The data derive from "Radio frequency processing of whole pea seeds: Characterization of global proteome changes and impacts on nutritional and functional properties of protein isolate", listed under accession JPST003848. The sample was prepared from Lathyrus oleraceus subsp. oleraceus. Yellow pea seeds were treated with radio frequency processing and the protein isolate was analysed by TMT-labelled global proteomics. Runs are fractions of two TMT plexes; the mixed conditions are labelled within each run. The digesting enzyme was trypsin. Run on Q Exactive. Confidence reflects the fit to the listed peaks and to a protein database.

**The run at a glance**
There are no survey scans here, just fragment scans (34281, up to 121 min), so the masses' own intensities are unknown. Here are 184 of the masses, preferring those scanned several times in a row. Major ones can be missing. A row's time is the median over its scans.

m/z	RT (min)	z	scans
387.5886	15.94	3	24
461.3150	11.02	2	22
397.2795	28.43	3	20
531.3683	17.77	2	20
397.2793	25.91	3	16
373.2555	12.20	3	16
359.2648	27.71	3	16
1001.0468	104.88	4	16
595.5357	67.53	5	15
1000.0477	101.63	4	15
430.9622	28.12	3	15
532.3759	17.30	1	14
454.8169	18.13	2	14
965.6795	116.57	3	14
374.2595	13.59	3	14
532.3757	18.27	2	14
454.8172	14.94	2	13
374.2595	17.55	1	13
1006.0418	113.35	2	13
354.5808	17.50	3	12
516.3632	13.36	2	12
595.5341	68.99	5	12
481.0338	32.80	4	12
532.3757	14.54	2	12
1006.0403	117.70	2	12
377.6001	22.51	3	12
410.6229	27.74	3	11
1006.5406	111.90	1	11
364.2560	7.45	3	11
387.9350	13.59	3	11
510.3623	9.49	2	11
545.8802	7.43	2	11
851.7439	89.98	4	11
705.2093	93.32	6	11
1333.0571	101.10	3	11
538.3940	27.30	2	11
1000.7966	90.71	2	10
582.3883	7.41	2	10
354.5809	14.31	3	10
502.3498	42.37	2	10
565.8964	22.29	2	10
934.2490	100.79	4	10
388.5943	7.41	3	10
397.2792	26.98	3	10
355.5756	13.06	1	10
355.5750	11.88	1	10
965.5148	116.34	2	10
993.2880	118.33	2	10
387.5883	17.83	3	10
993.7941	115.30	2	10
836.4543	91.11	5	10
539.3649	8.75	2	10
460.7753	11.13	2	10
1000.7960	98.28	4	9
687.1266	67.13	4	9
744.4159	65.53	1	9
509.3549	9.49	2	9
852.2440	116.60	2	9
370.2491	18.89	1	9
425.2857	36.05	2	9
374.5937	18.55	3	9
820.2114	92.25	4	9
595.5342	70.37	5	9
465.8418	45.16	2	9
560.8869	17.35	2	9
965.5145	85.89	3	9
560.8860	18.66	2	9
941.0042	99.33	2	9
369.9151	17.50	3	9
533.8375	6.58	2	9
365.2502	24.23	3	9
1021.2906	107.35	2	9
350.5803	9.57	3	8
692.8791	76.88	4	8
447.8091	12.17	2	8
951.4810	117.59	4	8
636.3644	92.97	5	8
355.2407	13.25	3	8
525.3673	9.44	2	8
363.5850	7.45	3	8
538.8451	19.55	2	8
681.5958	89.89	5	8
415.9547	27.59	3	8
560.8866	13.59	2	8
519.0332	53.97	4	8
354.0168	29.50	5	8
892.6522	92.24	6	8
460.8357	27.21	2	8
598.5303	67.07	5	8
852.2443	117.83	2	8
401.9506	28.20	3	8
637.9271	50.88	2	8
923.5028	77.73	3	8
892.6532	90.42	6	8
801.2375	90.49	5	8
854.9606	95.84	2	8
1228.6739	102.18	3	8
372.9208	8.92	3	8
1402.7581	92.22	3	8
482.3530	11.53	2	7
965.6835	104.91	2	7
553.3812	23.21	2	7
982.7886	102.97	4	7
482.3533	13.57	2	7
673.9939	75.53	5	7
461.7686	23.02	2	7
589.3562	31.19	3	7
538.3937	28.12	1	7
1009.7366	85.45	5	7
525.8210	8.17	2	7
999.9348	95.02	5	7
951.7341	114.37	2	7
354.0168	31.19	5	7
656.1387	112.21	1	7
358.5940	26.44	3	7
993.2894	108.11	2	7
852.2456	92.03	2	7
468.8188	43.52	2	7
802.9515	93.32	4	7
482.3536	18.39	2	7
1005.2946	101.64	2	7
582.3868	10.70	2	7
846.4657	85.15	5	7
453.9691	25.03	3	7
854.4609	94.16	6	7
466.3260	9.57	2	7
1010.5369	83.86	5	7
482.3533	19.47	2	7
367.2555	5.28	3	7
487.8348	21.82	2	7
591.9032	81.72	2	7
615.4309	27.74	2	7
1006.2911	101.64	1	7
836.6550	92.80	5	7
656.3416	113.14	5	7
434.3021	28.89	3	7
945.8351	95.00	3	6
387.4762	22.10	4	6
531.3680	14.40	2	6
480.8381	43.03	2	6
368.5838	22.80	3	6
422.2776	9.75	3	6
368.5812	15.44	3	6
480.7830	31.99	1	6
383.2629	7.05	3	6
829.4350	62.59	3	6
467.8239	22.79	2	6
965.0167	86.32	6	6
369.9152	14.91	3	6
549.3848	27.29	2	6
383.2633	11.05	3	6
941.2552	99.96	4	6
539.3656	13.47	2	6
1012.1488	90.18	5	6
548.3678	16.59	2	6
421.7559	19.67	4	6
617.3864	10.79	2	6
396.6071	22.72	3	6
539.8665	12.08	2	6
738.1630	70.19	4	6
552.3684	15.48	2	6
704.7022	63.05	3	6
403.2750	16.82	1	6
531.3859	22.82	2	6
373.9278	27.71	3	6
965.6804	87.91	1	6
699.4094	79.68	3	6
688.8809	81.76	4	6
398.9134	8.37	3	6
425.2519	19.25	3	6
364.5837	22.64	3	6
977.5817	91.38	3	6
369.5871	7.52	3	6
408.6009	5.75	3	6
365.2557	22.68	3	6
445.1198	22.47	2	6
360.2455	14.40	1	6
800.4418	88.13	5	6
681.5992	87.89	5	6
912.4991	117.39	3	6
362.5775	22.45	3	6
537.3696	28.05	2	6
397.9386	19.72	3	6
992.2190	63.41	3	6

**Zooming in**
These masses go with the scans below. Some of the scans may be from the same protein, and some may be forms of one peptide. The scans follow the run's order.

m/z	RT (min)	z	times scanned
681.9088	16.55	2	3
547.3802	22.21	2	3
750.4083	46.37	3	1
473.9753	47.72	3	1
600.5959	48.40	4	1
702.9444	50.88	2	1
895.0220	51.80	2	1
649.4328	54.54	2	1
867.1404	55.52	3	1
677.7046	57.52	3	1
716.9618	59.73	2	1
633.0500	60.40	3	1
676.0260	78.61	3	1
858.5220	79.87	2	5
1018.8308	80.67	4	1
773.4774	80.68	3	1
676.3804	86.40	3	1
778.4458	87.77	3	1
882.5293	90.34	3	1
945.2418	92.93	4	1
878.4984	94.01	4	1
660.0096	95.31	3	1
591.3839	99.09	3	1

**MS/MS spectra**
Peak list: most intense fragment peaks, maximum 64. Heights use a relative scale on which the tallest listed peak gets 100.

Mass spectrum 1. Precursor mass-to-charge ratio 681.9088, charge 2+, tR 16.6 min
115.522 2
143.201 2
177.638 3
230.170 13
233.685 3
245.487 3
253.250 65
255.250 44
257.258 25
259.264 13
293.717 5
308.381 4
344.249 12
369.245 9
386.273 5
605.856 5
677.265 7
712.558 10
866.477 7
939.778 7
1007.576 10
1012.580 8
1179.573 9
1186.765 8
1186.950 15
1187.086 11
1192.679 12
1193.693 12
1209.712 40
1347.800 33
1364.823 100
Fragment annotation: no ion series assigned
First choice: unknown

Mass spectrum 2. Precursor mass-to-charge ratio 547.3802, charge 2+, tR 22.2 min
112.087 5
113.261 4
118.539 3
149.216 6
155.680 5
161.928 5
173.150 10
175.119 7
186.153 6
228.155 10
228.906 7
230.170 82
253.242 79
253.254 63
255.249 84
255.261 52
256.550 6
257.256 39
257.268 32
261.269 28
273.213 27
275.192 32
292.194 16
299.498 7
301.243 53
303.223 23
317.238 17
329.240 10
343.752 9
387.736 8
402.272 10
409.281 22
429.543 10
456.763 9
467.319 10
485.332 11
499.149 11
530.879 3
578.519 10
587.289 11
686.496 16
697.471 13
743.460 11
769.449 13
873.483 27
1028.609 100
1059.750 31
Fragment annotation: no ion series assigned
First choice: unidentified

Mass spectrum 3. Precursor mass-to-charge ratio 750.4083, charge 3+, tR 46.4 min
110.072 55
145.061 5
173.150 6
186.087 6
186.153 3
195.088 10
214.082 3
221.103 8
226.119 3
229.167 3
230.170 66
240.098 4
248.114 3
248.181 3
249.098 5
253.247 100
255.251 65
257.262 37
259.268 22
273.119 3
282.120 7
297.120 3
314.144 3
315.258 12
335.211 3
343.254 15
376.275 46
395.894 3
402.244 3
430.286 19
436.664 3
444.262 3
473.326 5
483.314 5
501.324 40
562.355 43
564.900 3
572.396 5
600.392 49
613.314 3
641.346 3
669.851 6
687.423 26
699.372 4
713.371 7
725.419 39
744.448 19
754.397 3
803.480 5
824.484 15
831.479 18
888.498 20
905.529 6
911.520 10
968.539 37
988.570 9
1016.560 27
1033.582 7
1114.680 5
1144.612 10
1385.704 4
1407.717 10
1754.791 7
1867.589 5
Fragment annotation:
376.275  y1 +K(tmt)
562.355  y2 +W
725.419  y3 +Y
824.484  y4 +V
911.520  y5 +S
968.539  y6 +G
343.254  b1 +(tmt)-I
430.286  b2 +S
501.324  b3 +A
600.392  b4 +V
687.423  b5 +S
744.448  b6 +G
831.479  b7 +S
888.498  b8 +G
1016.560  b9 +Q
1144.612  b10 +Q
641.346  b11++ +H
669.851  b12++ +G
713.371  b13++ +S
483.314  b3-H2O
1407.717  b13-H2O
315.258  a1
473.326  a3
572.396  a4
803.480  a7
145.061  internal SG
186.087  internal GQ
195.088  internal HG
273.119  internal SGQ
282.120  internal HGS
314.144  internal GQQ
110.072  imm. H
230.170  cleaved tag
First choice: (tmt)-ISAVSGSGQQHGSVYWK(tmt), confident, 99%
From: Xylulose kinase (KIW84_050626, A0A9D5ACC0)

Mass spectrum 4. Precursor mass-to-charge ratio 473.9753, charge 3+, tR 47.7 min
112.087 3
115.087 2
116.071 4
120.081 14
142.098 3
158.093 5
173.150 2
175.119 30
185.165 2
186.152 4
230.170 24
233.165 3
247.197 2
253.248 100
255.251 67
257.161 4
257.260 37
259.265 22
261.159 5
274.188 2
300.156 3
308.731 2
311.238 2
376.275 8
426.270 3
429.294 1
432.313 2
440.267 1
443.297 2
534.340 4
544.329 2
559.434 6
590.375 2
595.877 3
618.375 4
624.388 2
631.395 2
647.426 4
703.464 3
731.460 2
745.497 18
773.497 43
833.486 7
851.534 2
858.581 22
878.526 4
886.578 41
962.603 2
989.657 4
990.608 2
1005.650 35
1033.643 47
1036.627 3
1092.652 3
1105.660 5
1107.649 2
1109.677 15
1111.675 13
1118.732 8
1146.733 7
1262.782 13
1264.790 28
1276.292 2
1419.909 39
Fragment annotation:
175.119  y1 +R
274.188  y2 +V
1033.643  b7
1146.733  b8 +L
158.093  y1-NH3
257.161  y2-NH3
440.267  b2-NH3
429.294  a2
1005.650  a7
1118.732  a8
1419.909  p
112.087  imm. R-NH3
230.170  cleaved tag
First choice: (tmt)-QVLIRGHLVR, unlikely, 30%
From: Aldehyde dehydrogenase domain-containing protein (KIW84_011456, A0A9D5BEZ5), if the peptide is right

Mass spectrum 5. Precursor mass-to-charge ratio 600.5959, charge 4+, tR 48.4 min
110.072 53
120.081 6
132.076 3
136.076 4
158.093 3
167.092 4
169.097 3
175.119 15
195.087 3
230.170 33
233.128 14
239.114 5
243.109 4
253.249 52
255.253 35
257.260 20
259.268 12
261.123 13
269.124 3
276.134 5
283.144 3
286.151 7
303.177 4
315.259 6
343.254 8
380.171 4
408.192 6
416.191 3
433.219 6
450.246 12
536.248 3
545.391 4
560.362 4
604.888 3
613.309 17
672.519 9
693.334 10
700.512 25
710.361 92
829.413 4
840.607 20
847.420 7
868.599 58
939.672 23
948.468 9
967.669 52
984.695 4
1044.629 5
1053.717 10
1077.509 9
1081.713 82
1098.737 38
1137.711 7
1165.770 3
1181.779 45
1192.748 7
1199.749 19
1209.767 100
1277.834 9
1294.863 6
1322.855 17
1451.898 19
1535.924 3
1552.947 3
Fragment annotation:
175.119  y1 +R
303.177  y2 +Q
450.246  y3 +F
613.309  y4 +Y
710.361  y5 +P
847.420  y6 +H
283.144  y6+++
948.468  y7 +T
1077.509  y8 +E
343.254  b1 +(tmt)-I
700.512  b2 +K(tmt)
868.599  b4 +PA
967.669  b5 +V
1081.713  b6 +N
1209.767  b7 +Q
1322.855  b8 +I
1451.898  b9 +E
1552.947  b10 +T
158.093  y1-NH3
286.151  y2-NH3
433.219  y3-NH3
693.334  y5-NH3
1192.748  b7-NH3
1535.924  b10-NH3
315.259  a1
672.519  a2
840.607  a4
939.672  a5
1053.717  a6
1181.779  a7
1294.863  a8
169.097  internal PA
233.128  internal PY-CO
239.114  internal TH
243.109  internal NQ
261.123  internal PY
276.134  internal FQ
408.192  internal PYF
536.248  internal PYFQ
110.072  imm. H
120.081  imm. F
136.076  imm. Y
230.170  cleaved tag
First choice: (tmt)-IK(tmt)PAVNQIETHPYFQR, confident, 99%
From: NADP-dependent D-sorbitol-6-phosphate dehydrogenase (KIW84_074173, A0A9D4VRL4)

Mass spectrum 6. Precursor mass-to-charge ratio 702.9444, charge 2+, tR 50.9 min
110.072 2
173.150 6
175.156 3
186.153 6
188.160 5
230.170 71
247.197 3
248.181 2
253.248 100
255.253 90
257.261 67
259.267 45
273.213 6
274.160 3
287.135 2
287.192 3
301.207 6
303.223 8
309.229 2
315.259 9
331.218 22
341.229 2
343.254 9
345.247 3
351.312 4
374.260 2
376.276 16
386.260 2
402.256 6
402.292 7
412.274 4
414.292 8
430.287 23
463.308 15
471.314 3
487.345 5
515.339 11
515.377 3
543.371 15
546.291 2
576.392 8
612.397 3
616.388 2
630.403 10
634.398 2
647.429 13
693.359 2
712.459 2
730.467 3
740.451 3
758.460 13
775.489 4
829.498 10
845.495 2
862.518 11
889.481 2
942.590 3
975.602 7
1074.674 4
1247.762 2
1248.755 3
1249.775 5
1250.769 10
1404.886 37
Fragment annotation:
376.276  y1 +K(tmt)
463.308  y2 +S
576.392  y3 +L
647.429  y4 +A
775.489  y5 +Q
862.518  y6 +S
975.602  y7 +I
1074.674  y8 +V
331.218  b1 +(tmt)-T
430.287  b2 +V
543.371  b3 +I
630.403  b4 +S
758.460  b5 +Q
829.498  b6 +A
942.590  b7 +L
845.495  y6-NH3
412.274  b2-H2O
612.397  b4-H2O
740.451  b5-H2O
303.223  a1
402.292  a2
515.377  a3
730.467  a5
1404.886  p
287.135  internal SQA
230.170  cleaved tag
First choice: (tmt)-TVISQALSK(tmt), confident, 99%
From: V-type proton ATPase catalytic subunit A (KIW84_076861, A0A9D4VYX9)

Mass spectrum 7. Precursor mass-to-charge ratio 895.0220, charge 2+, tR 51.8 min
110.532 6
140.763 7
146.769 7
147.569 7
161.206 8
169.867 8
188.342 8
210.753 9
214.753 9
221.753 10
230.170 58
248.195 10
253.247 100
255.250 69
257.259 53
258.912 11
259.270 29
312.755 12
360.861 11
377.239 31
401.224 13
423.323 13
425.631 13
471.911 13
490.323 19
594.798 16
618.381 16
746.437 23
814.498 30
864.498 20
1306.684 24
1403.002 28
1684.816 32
Fragment annotation:
814.498  y6
377.239  b1 +(tmt)-F
490.323  b2 +L
618.381  b3 +Q
746.437  b4 +Q
230.170  cleaved tag
First choice: (tmt)-FLQQTQPLNGGK(tmt), probable, 90%
From: Xylulose kinase (KIW84_050626, A0A9D5ACC0)

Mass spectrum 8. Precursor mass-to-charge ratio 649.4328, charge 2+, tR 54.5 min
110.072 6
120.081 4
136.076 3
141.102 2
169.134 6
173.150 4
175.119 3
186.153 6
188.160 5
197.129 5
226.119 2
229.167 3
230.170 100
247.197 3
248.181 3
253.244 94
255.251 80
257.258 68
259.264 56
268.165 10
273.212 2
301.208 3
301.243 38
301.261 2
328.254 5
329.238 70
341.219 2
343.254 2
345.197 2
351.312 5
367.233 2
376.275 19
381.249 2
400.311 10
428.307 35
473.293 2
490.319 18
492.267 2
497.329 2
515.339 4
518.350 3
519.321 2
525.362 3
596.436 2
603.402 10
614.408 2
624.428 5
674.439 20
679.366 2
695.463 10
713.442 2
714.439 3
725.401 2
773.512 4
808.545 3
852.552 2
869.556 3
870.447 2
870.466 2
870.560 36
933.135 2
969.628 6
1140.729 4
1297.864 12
Fragment annotation:
376.275  y1 +K(tmt)
490.319  y2 +N
603.402  y3 +L
674.439  y4 +A
773.512  y5 +V
870.560  y6 +P
969.628  y7 +V
329.238  b1 +(tmt)-V
428.307  b2 +V
525.362  b3 +P
624.428  b4 +V
695.463  b5 +A
808.545  b6 +L
473.293  y2-NH3
301.243  a1
400.311  a2
596.436  a4
1297.864  p
268.165  internal PVA
367.233  internal VPVA
381.249  internal PVAL
230.170  cleaved tag
First choice: (tmt)-VVPVALNK(tmt), confident, 99%
From: Protein TIC 22-like, chloroplastic (KIW84_071927, A0A9D4VM10)

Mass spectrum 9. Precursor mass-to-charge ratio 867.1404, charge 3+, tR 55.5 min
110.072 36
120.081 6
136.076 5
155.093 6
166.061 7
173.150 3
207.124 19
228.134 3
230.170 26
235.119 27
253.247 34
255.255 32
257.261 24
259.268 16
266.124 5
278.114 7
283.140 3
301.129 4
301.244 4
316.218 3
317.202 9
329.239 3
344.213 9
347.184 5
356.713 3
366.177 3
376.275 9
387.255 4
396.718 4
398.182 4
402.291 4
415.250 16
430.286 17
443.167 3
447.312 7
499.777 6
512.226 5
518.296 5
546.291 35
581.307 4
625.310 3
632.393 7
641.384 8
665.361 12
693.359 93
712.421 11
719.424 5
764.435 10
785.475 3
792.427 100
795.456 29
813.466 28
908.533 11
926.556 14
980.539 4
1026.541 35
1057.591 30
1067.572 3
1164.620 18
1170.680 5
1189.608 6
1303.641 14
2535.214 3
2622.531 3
Fragment annotation:
376.275  y1 +K(tmt)
447.312  y2 +A
632.393  y4 +GQ
719.424  y5 +S
980.539  y8 +GGF
1067.572  y9 +S
1164.620  y10 +P
317.202  b1 +(tmt)-S
430.286  b2 +L
641.384  b4 +PN
712.421  b5 +A
813.466  b6 +T
926.556  b7 +I
1057.591  b8 +M
1170.680  b9 +I
795.456  b6-H2O
908.533  b7-H2O
402.291  a2
785.475  a6
283.140  internal PNA
110.072  imm. H
120.081  imm. F
230.170  cleaved tag
First choice: (tmt)-SLPNATIMIHQPSGGFSGQAK(tmt), confident, 99%
From: ATP-dependent Clp protease proteolytic subunit (KIW84_074036, A0A9D4VRN1)

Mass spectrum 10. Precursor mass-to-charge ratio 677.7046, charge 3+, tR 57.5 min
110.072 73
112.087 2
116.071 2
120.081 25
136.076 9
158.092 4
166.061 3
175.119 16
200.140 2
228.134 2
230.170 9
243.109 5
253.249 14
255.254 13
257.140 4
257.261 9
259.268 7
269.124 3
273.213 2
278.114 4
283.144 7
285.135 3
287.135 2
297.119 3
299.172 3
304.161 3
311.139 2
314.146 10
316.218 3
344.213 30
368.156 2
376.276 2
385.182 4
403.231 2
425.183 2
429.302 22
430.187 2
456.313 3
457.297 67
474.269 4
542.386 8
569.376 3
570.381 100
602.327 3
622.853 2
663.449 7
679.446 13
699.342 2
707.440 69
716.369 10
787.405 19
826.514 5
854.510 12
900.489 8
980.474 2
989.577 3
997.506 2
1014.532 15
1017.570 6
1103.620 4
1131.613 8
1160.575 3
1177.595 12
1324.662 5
Fragment annotation:
175.119  y1 +R
304.161  y2 +E
403.231  y3 +V
474.269  y4 +A
602.327  y5 +Q
716.369  y6 +N
787.405  y7 +A
900.489  y8 +L
1014.532  y9 +N
1177.595  y10 +Y
1324.662  y11 +F
344.213  b1 +(tmt)-N
457.297  b2 +I
570.381  b3 +I
707.440  b4 +H
854.510  b5 +F
1017.570  b6 +Y
1131.613  b7 +N
622.853  b8++ +L
158.092  y1-NH3
287.135  y2-NH3
699.342  y6-NH3
997.506  y9-NH3
1160.575  y10-NH3
316.218  a1
429.302  a2
542.386  a3
679.446  a4
826.514  a5
989.577  a6
1103.620  a7
200.140  internal NL-CO
228.134  internal NL
243.109  internal NQ
257.140  internal HF-CO
278.114  internal YN
283.144  internal FY-CO
285.135  internal HF
299.172  internal NLA
311.139  internal FY
314.146  internal ANQ
385.182  internal ANQA
425.183  internal FYN
110.072  imm. H
112.087  imm. R-NH3
120.081  imm. F
136.076  imm. Y
230.170  cleaved tag
First choice: (tmt)-NIIHFYNLANQAVER, confident, 99%
From: V-type proton ATPase catalytic subunit A (KIW84_076861, A0A9D4VYX9)

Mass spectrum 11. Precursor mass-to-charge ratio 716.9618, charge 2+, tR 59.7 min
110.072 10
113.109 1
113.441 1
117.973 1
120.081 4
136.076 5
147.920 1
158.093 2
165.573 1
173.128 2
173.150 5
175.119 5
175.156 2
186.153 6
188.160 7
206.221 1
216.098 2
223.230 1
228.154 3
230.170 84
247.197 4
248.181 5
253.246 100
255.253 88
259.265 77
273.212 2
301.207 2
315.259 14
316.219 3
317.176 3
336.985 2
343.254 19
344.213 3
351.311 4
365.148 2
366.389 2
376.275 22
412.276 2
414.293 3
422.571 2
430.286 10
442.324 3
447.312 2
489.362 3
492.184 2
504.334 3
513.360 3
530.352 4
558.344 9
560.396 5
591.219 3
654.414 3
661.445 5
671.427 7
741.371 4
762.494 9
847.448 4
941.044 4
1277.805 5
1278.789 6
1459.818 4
Fragment annotation:
376.275  y1 +K(tmt)
489.362  y2 +L
560.396  y3 +A
661.445  y4 +T
762.494  y5 +T
343.254  b1 +(tmt)-L
430.286  b2 +S
558.344  b3 +Q
671.427  b4 +L
412.276  b2-H2O
315.259  a1
530.352  a3
230.170  cleaved tag
First choice: (tmt)-LSQLTTALK(tmt), confident, 99%
From: ER membrane protein complex subunit 2 (KIW84_030378, A0A9D4XMN7)

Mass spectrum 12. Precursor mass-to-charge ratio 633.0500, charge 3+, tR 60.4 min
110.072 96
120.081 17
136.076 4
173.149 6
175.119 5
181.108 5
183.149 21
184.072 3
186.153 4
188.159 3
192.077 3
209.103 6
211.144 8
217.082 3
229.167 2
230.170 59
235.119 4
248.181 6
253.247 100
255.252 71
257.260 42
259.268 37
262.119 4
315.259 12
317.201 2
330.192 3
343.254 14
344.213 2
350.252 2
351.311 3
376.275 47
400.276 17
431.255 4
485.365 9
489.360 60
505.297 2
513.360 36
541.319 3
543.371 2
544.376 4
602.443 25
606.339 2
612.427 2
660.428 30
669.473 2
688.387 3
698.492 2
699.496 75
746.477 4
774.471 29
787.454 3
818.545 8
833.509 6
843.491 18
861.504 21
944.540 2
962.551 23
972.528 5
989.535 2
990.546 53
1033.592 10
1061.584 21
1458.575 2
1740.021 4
Fragment annotation:
376.275  y1 +K(tmt)
489.360  y2 +L
602.443  y3 +I
699.496  y4 +P
350.252  y4++
343.254  b1 +(tmt)-I
400.276  b2 +G
513.360  b3 +L
660.428  b4 +F
774.471  b5 +N
861.504  b6 +S
990.546  b7 +E
1061.584  b8 +A
843.491  b6-H2O
972.528  b7-H2O
315.259  a1
485.365  a3
746.477  a5
833.509  a6
962.551  a7
1033.592  a8
181.108  internal AH-CO
183.149  internal PI-CO
209.103  internal AH
211.144  internal PI
217.082  internal SE
235.119  internal HP
262.119  internal FN
110.072  imm. H
120.081  imm. F
230.170  cleaved tag
First choice: (tmt)-IGLFNSEAHPILK(tmt), confident, 99%
From: Saccharopine dehydrogenase (NAD(+), L-glutamate-forming) (KIW84_040717, A0A9D4XAT3)

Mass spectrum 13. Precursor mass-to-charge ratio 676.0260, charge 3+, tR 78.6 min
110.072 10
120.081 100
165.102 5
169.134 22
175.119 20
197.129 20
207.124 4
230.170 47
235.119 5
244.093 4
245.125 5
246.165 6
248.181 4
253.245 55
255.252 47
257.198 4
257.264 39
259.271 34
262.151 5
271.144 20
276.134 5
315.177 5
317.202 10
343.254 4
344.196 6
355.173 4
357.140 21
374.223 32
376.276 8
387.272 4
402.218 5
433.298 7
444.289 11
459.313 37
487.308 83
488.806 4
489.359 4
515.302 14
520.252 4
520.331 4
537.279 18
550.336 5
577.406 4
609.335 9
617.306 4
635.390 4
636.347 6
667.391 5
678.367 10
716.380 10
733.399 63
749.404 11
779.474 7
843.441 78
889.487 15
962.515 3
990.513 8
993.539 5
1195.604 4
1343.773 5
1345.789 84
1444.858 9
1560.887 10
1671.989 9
Fragment annotation:
175.119  y1 +R
262.151  y2 +S
537.279  y4 +FQ
636.347  y5 +V
733.399  y6 +P
889.487  y8 +GV
317.202  b1 +(tmt)-S
374.223  b2 +G
487.308  b3 +I
843.441  b7
990.513  b8 +F
245.125  y2-NH3
520.252  y4-NH3
459.313  a3
962.515  a8
169.134  internal VP-CO
197.129  internal VP
276.134  internal FQ
344.196  internal PVF
357.140  internal PSGD
120.081  imm. F
230.170  cleaved tag
First choice: (tmt)-SGIPSGDFFGVPVFQSR, confident, 99%
From: Protein TIC 22-like, chloroplastic (KIW84_071927, A0A9D4VM10)

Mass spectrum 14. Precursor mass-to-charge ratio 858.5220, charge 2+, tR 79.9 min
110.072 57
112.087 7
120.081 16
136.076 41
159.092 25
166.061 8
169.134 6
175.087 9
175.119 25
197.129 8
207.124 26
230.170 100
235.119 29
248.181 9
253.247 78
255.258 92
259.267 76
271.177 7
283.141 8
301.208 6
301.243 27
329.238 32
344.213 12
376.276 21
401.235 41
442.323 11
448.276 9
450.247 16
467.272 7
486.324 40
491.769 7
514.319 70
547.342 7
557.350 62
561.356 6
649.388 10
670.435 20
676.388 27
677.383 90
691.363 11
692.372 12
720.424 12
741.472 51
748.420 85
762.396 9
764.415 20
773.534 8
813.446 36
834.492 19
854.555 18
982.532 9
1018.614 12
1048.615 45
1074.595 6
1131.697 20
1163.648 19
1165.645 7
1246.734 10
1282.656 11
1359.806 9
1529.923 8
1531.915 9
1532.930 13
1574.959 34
Fragment annotation: no ion series assigned
First choice: unknown

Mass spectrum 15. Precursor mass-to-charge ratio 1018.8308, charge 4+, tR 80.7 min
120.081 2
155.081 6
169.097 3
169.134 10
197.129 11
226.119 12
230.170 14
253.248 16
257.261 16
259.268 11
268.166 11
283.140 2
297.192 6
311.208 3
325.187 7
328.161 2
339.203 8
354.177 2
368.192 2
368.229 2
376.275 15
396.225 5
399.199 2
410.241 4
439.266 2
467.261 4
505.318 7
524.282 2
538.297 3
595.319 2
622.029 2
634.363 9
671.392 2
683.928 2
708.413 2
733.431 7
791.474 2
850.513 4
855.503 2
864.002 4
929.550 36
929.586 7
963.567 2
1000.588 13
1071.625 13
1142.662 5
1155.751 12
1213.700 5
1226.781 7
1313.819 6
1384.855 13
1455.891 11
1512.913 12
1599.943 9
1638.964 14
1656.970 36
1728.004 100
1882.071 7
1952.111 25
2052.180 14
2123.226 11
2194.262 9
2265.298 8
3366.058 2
Fragment annotation:
376.275  y1 +K(tmt)
505.318  y2 +E
634.363  y3 +E
733.431  y4 +V
929.550  y6 +PV
1000.588  y7 +A
1071.625  y8 +A
1142.662  y9 +A
1213.700  y10 +A
929.586  b4
1155.751  b6 +LI
1226.781  b7 +A
1313.819  b8 +S
1384.855  b9 +A
1455.891  b10 +A
1512.913  b11 +G
1599.943  b12 +S
1656.970  b13 +G
1728.004  b14 +A
1882.071  b16 +PG
2052.180  b18 +AV
2123.226  b19 +A
2194.262  b20 +A
2265.298  b21 +A
683.928  b9-H2O++
791.474  b12-H2O++
1638.964  b13-H2O
855.503  b14-H2O++
155.081  internal PG
169.097  internal AP
169.134  internal PV-CO
197.129  internal PV
226.119  internal GAP
268.166  internal APV
283.140  internal GAPG
325.187  internal PGAV
339.203  internal AAPV
396.225  internal PGAVA
410.241  internal PVAAA
467.261  internal PGAVAA
230.170  cleaved tag
First choice: (tmt)-NIK(tmt)DLIASAAGSGAPGAVAAAPVAAAGGAAAAAPVVEEK(tmt), confident, 99%
From: Retrovirus-related Pol polyprotein from transposon TNT 1-94-like beta-barrel domain-containing protein (KIW84_061911, A0A9D4W3S3)

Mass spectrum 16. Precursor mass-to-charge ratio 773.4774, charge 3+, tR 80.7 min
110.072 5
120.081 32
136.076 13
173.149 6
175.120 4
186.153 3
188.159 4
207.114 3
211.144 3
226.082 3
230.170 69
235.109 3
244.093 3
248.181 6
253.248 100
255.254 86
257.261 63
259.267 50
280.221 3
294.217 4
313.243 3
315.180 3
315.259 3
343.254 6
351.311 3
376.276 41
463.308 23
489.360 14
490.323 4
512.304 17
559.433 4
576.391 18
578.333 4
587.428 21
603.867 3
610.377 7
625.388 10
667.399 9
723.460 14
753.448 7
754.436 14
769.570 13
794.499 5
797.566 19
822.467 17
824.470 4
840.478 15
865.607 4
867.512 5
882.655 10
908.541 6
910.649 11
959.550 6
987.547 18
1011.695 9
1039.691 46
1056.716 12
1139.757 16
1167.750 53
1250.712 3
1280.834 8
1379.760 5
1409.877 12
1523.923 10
Fragment annotation:
376.276  y1 +K(tmt)
489.360  y2 +I
576.391  y3 +S
723.460  y4 +F
794.499  y5 +A
908.541  y6 +N
587.428  b1 +(tmt)-K(tmt)
294.217  b1++
797.566  b3 +PL
910.649  b4 +L
1039.691  b5 +E
1167.750  b6 +Q
1280.834  b7 +L
1409.877  b8 +E
1523.923  b9 +N
559.433  a1
769.570  a3
882.655  a4
1011.695  a5
1139.757  a6
120.081  imm. F
230.170  cleaved tag
First choice: (tmt)-K(tmt)PLLEQLENAFSIK(tmt) picked at isotope +1, confident, 99%
From: Xylulose kinase (KIW84_050626, A0A9D5ACC0)

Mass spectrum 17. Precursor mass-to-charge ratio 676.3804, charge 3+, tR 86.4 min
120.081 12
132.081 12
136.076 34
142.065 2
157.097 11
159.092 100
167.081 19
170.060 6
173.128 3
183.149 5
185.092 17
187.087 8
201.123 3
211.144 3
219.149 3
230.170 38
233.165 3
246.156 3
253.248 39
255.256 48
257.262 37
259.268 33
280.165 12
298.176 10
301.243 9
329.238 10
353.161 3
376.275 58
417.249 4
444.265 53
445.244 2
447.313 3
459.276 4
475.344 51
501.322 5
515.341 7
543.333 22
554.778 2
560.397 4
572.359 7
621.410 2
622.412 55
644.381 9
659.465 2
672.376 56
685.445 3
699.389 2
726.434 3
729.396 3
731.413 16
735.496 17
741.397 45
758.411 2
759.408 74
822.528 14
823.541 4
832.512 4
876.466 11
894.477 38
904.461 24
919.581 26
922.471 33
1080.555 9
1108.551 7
Fragment annotation:
376.275  y1 +K(tmt)
475.344  y2 +V
622.412  y3 +F
735.496  y4 +L
822.528  y5 +S
919.581  y6 +P
329.238  b1 +(tmt)-V
444.265  b2 +D
543.333  b3 +V
672.376  b4 +E
759.408  b5 +S
922.471  b6 +Y
1108.551  b7 +W
741.397  b5-H2O
904.461  b6-H2O
301.243  a1
515.341  a3
644.381  a4
731.413  a5
894.477  a6
1080.555  a7
157.097  internal PS-CO
167.081  internal PS-H2O
173.128  internal SL-CO
185.092  internal PS
201.123  internal SL
280.165  internal PSL-H2O
298.176  internal PSL
445.244  internal PSLF
120.081  imm. F
136.076  imm. Y
159.092  imm. W
230.170  cleaved tag
First choice: (tmt)-VDVESYWPSLFVK(tmt), confident, 99%
From: Retrovirus-related Pol polyprotein from transposon TNT 1-94-like beta-barrel domain-containing protein (KIW84_061911, A0A9D4W3S3)

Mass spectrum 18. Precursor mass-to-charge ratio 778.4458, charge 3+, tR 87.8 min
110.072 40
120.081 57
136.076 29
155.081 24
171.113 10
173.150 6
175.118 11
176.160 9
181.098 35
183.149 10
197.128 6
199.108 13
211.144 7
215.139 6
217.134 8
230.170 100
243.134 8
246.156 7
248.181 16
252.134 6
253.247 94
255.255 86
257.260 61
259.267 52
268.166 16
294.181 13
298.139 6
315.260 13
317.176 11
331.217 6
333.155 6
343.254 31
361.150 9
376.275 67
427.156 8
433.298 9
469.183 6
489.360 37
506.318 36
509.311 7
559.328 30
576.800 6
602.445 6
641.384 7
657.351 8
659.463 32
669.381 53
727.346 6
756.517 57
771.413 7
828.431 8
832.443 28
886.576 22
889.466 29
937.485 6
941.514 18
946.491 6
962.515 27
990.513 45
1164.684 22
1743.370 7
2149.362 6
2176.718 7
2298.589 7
Fragment annotation:
376.275  y1 +K(tmt)
489.360  y2 +L
602.445  y3 +L
659.463  y4 +G
756.517  y5 +P
343.254  b1 +(tmt)-I
506.318  b2 +Y
669.381  b3 +Y
832.443  b4 +Y
889.466  b5 +G
990.513  b6 +T
315.260  a1
641.384  a3
962.515  a6
268.166  internal PGL
120.081  imm. F
136.076  imm. Y
230.170  cleaved tag
First choice: (tmt)-IYYYGTPTLEFPGLLK(tmt), confident, 99%
From: FAD dependent oxidoreductase domain-containing protein (KIW84_050889, A0A9D5AD33)

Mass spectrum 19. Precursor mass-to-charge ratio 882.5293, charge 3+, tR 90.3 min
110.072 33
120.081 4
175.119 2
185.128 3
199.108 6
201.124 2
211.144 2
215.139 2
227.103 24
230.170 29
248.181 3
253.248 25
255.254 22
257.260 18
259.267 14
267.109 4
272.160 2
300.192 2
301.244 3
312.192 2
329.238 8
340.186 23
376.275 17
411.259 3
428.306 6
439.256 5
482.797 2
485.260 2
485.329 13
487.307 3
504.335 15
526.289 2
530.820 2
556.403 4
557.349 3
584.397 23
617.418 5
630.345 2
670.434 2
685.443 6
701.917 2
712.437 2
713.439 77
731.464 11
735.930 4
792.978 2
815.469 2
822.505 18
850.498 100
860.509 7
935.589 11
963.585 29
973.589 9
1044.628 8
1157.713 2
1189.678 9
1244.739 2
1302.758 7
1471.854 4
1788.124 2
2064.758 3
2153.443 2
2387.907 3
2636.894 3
Fragment annotation:
376.275  y1 +K(tmt)
504.335  y2 +Q
617.418  y3 +I
731.464  y4 +N
860.509  y5 +E
973.589  y6 +I
1044.628  y7 +A
1157.713  y8 +L
1244.739  y9 +S
329.238  b1 +(tmt)-V
428.306  b2 +V
485.329  b3 +G
584.397  b4 +V
713.439  b5 +E
850.498  b6 +H
963.585  b7 +I
530.820  b8++ +P
1189.678  b9 +E
1302.758  b10 +L
735.930  b12-H2O++
301.244  a1
556.403  a4
685.443  a5
822.505  a6
935.589  a7
185.128  internal LA
199.108  internal PE-CO
201.124  internal SL
211.144  internal IP
227.103  internal PE
267.109  internal EH
272.160  internal SLA
300.192  internal LVS
340.186  internal IPE
439.256  internal PELV
526.289  internal PELVS
110.072  imm. H
230.170  cleaved tag
First choice: (tmt)-VVGVEHIPELVSLAIENIQK(tmt), confident, 99%
From: Protein-L-isoaspartate O-methyltransferase (KIW84_053486, A0A9D4WQK1)

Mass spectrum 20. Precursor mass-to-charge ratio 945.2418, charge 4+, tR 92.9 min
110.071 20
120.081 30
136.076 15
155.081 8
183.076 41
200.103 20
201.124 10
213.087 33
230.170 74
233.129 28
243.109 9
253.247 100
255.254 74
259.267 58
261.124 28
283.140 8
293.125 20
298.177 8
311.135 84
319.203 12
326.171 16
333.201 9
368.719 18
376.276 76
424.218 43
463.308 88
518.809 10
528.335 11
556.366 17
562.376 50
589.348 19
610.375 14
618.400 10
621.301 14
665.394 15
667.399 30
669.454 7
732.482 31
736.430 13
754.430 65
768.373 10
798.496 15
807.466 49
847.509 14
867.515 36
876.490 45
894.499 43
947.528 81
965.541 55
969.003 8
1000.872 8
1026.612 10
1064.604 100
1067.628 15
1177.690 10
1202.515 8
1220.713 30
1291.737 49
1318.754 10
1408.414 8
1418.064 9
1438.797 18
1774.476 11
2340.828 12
Fragment annotation:
376.276  y1 +K[+229.1629]
463.308  y2 +S
562.376  y3 +V
732.482  y5 +GI
847.509  y6 +D
1220.713  y9 +PYL
528.335  b3 +[+229.1629]-VQA
665.394  b4 +H
333.201  b4++
736.430  b5 +A
368.719  b5++
807.466  b6 +A
894.499  b7 +S
965.541  b8 +A
1064.604  b9 +V
1177.690  b10 +L
589.348  b10++
1291.737  b11 +N
1438.797  b12 +F
876.490  b7-H2O
947.528  b8-H2O
200.103  internal QA
213.087  internal PD
233.129  internal PY-CO
261.124  internal PY
326.171  internal PDI
110.071  imm. H
120.081  imm. F
136.076  imm. Y
230.170  cleaved tag
First choice: [+229.1629]-VQAHAASAVLNFSENC[+45.9877]TPDILTPYLDGIVSK[+229.1629], probable, 90%
From: Uncharacterized protein (KIW84_071839, A0A9D4VKG7)

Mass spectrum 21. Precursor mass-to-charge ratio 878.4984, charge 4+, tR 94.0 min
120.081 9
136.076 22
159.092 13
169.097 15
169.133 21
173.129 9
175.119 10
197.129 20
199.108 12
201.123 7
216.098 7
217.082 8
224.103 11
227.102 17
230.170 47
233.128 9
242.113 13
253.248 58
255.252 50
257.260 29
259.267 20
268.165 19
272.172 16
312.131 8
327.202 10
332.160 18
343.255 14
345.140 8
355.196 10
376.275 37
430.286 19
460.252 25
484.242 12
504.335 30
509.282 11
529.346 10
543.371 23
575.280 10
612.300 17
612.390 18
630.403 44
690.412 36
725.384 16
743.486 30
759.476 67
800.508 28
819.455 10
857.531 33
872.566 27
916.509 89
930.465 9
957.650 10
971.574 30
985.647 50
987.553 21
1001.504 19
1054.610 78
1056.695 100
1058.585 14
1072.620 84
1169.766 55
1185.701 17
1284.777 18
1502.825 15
Fragment annotation:
376.275  y1 +K(tmt)
504.335  y2 +Q
690.412  y3 +W
819.455  y4 +E
916.509  y5 +P
987.553  y6 +A
1058.585  y7 +A
1502.825  y11
343.255  b1 +(tmt)-L
430.286  b2 +S
543.371  b3 +I
630.403  b4 +S
743.486  b5 +L
800.508  b6 +G
857.531  b7 +G
971.574  b8 +N
1072.620  b9 +T
1185.701  b10 +I
1284.777  b11 +V
612.390  b4-H2O
1054.610  b9-H2O
169.097  internal PA
169.133  internal VP-CO
173.129  internal SI-CO
197.129  internal VP
199.108  internal PE-CO
201.123  internal SI
216.098  internal NT
217.082  internal SE
227.102  internal PE
268.165  internal PVA
332.160  internal PAY
345.140  internal SEQ
355.196  internal PVAS
484.242  internal PVASE
612.300  internal PVASEQ
136.076  imm. Y
159.092  imm. W
230.170  cleaved tag
First choice: (tmt)-LSISLGGNTIVPVASEQLPAYLAAPEWQK(tmt), confident, 99%
From: Uncharacterized protein (KIW84_071839, A0A9D4VKG7)

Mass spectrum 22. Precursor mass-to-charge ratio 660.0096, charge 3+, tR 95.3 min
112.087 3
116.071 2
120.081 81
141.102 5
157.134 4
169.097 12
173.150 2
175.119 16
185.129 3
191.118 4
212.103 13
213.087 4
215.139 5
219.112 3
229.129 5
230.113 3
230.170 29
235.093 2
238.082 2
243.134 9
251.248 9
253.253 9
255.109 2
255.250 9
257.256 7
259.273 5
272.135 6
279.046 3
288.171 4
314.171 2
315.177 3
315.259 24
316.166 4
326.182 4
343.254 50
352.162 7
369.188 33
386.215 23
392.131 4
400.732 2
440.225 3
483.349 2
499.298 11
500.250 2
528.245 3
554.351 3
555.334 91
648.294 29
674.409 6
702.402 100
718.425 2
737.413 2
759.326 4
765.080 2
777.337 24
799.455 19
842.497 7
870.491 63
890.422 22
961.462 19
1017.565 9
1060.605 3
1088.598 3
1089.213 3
Fragment annotation:
175.119  y1 +R
386.215  y3 +PN
499.298  y4 +L
648.294  y5 +C[+45.9877]
777.337  y6 +E
890.422  y7 +L
961.462  y8 +A
343.254  b1 +[+229.1629]-L
555.334  b3 +PD
702.402  b4 +F
799.455  b5 +P
870.491  b6 +A
1017.565  b7 +F
1088.598  b8 +A
272.135  y2-NH3
369.188  y3-NH3
759.326  y6-H2O
315.259  a1
674.409  a4
842.497  a6
1060.605  a8
141.102  internal PA-CO
157.134  internal AL-CO
169.097  internal PA
185.129  internal AL
191.118  internal AF-CO
212.103  internal PN
213.087  internal PD
215.139  internal LE-CO
219.112  internal AF
243.134  internal LE
279.046  internal EC[+45.9877]
314.171  internal ALE
316.166  internal FPA
392.131  internal LEC[+45.9877]
528.245  internal PDFPA
112.087  imm. R-NH3
120.081  imm. F
230.170  cleaved tag
First choice: [+229.1629]-LPDFPAFALEC[+45.9877]LPNR, probable, 90%
From: Saccharopine dehydrogenase (NAD(+), L-glutamate-forming) (KIW84_040717, A0A9D4XAT3)

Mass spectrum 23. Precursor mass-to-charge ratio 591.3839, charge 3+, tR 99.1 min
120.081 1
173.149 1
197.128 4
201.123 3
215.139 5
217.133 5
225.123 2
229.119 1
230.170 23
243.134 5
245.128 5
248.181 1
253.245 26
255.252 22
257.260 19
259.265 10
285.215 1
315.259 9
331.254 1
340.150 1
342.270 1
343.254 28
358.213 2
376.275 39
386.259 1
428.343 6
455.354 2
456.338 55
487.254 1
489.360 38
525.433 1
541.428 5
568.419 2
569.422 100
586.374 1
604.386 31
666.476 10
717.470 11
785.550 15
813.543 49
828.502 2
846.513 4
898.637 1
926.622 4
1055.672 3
Fragment annotation:
376.275  y1 +K(tmt)
489.360  y2 +I
604.386  y3 +D
717.470  y4 +L
846.513  y5 +E
343.254  b1 +(tmt)-L
456.338  b2 +I
569.422  b3 +L
666.476  b4 +P
813.543  b5 +F
926.622  b6 +L
1055.672  b7 +E
586.374  y3-H2O
828.502  y5-H2O
315.259  a1
428.343  a2
541.428  a3
785.550  a5
898.637  a6
201.123  internal LD-CO
215.139  internal LE-CO
217.133  internal PF-CO
225.123  internal LE-H2O
229.119  internal LD
243.134  internal LE
245.128  internal PF
358.213  internal LPF
487.254  internal PFLE
120.081  imm. F
230.170  cleaved tag
First choice: (tmt)-LILPFLELDIK(tmt), likely, 75%

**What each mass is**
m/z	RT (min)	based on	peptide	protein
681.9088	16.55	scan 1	not assigned	-
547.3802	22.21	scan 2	not assigned	-
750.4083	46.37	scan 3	(tmt)-ISAVSGSGQQHGSVYWK(tmt)	Xylulose kinase (A0A9D5ACC0)
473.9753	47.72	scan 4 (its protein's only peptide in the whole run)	(tmt)-QVLIRGHLVR (only a guess)	Aldehyde dehydrogenase domain-containing protein (A0A9D5BEZ5), if the peptide is right (rests on one peptide)
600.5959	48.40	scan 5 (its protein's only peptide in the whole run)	(tmt)-IK(tmt)PAVNQIETHPYFQR	NADP-dependent D-sorbitol-6-phosphate dehydrogenase (A0A9D4VRL4) (rests on one peptide)
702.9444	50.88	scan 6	(tmt)-TVISQALSK(tmt)	V-type proton ATPase catalytic subunit A (A0A9D4VYX9)
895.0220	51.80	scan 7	(tmt)-FLQQTQPLNGGK(tmt)	Xylulose kinase (A0A9D5ACC0)
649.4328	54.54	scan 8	(tmt)-VVPVALNK(tmt)	Protein TIC 22-like, chloroplastic (A0A9D4VM10)
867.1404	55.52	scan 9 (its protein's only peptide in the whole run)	(tmt)-SLPNATIMIHQPSGGFSGQAK(tmt)	ATP-dependent Clp protease proteolytic subunit (A0A9D4VRN1) (rests on one peptide)
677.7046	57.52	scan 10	(tmt)-NIIHFYNLANQAVER	V-type proton ATPase catalytic subunit A (A0A9D4VYX9)
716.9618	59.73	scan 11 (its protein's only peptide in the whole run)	(tmt)-LSQLTTALK(tmt)	ER membrane protein complex subunit 2 (A0A9D4XMN7) (rests on one peptide)
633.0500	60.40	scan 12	(tmt)-IGLFNSEAHPILK(tmt)	Saccharopine dehydrogenase (NAD(+), L-glutamate-forming) (A0A9D4XAT3)
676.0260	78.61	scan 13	(tmt)-SGIPSGDFFGVPVFQSR	Protein TIC 22-like, chloroplastic (A0A9D4VM10)
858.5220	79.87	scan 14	not assigned	-
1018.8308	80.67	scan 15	(tmt)-NIK(tmt)DLIASAAGSGAPGAVAAAPVAAAGGAAAAAPVVEEK(tmt)	Retrovirus-related Pol polyprotein from transposon TNT 1-94-like beta-barrel domain-containing protein (A0A9D4W3S3)
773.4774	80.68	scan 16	(tmt)-K(tmt)PLLEQLENAFSIK(tmt) picked at isotope +1	Xylulose kinase (A0A9D5ACC0)
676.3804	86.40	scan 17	(tmt)-VDVESYWPSLFVK(tmt)	Retrovirus-related Pol polyprotein from transposon TNT 1-94-like beta-barrel domain-containing protein (A0A9D4W3S3)
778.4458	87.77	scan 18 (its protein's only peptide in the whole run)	(tmt)-IYYYGTPTLEFPGLLK(tmt)	FAD dependent oxidoreductase domain-containing protein (A0A9D5AD33) (rests on one peptide)
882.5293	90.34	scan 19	(tmt)-VVGVEHIPELVSLAIENIQK(tmt)	Protein-L-isoaspartate O-methyltransferase (A0A9D4WQK1)
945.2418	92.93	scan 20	[+229.1629]-VQAHAASAVLNFSENC[+45.9877]TPDILTPYLDGIVSK[+229.1629]	Uncharacterized protein (A0A9D4VKG7)
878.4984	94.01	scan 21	(tmt)-LSISLGGNTIVPVASEQLPAYLAAPEWQK(tmt)	Uncharacterized protein (A0A9D4VKG7)
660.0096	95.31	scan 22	[+229.1629]-LPDFPAFALEC[+45.9877]LPNR	Saccharopine dehydrogenase (NAD(+), L-glutamate-forming) (A0A9D4XAT3)
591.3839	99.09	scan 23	(tmt)-LILPFLELDIK(tmt) (uncertain)	-

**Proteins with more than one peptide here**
- Scans 3, 7 and 16: 3 peptides of Xylulose kinase (KIW84_050626, A0A9D5ACC0). These scans cover residues 92-108, 122-135 and 365-376 of its 557 residues.
- Scans 6 and 10: 2 peptides of V-type proton ATPase catalytic subunit A (KIW84_076861, A0A9D4VYX9). These scans cover residues 259-267 and 546-560 of its 623 residues.
- Scans 8 and 13: 2 peptides of Protein TIC 22-like, chloroplastic (KIW84_071927, A0A9D4VM10). These scans cover residues 135-142 and 172-188 of its 273 residues.
- Scans 12 and 22: 2 peptides of Saccharopine dehydrogenase (NAD(+), L-glutamate-forming) (KIW84_040717, A0A9D4XAT3). These scans cover residues 818-832 and 870-882 of its 1068 residues.
- Scans 15 and 17: 2 peptides of Retrovirus-related Pol polyprotein from transposon TNT 1-94-like beta-barrel domain-containing protein (KIW84_061911, A0A9D4W3S3). These scans cover residues 260-272 and 278-316 of its 334 residues.
- Scans 20 and 21: 2 peptides of Uncharacterized protein (KIW84_071839, A0A9D4VKG7). These scans cover residues 366-394 and 478-508 of its 1117 residues.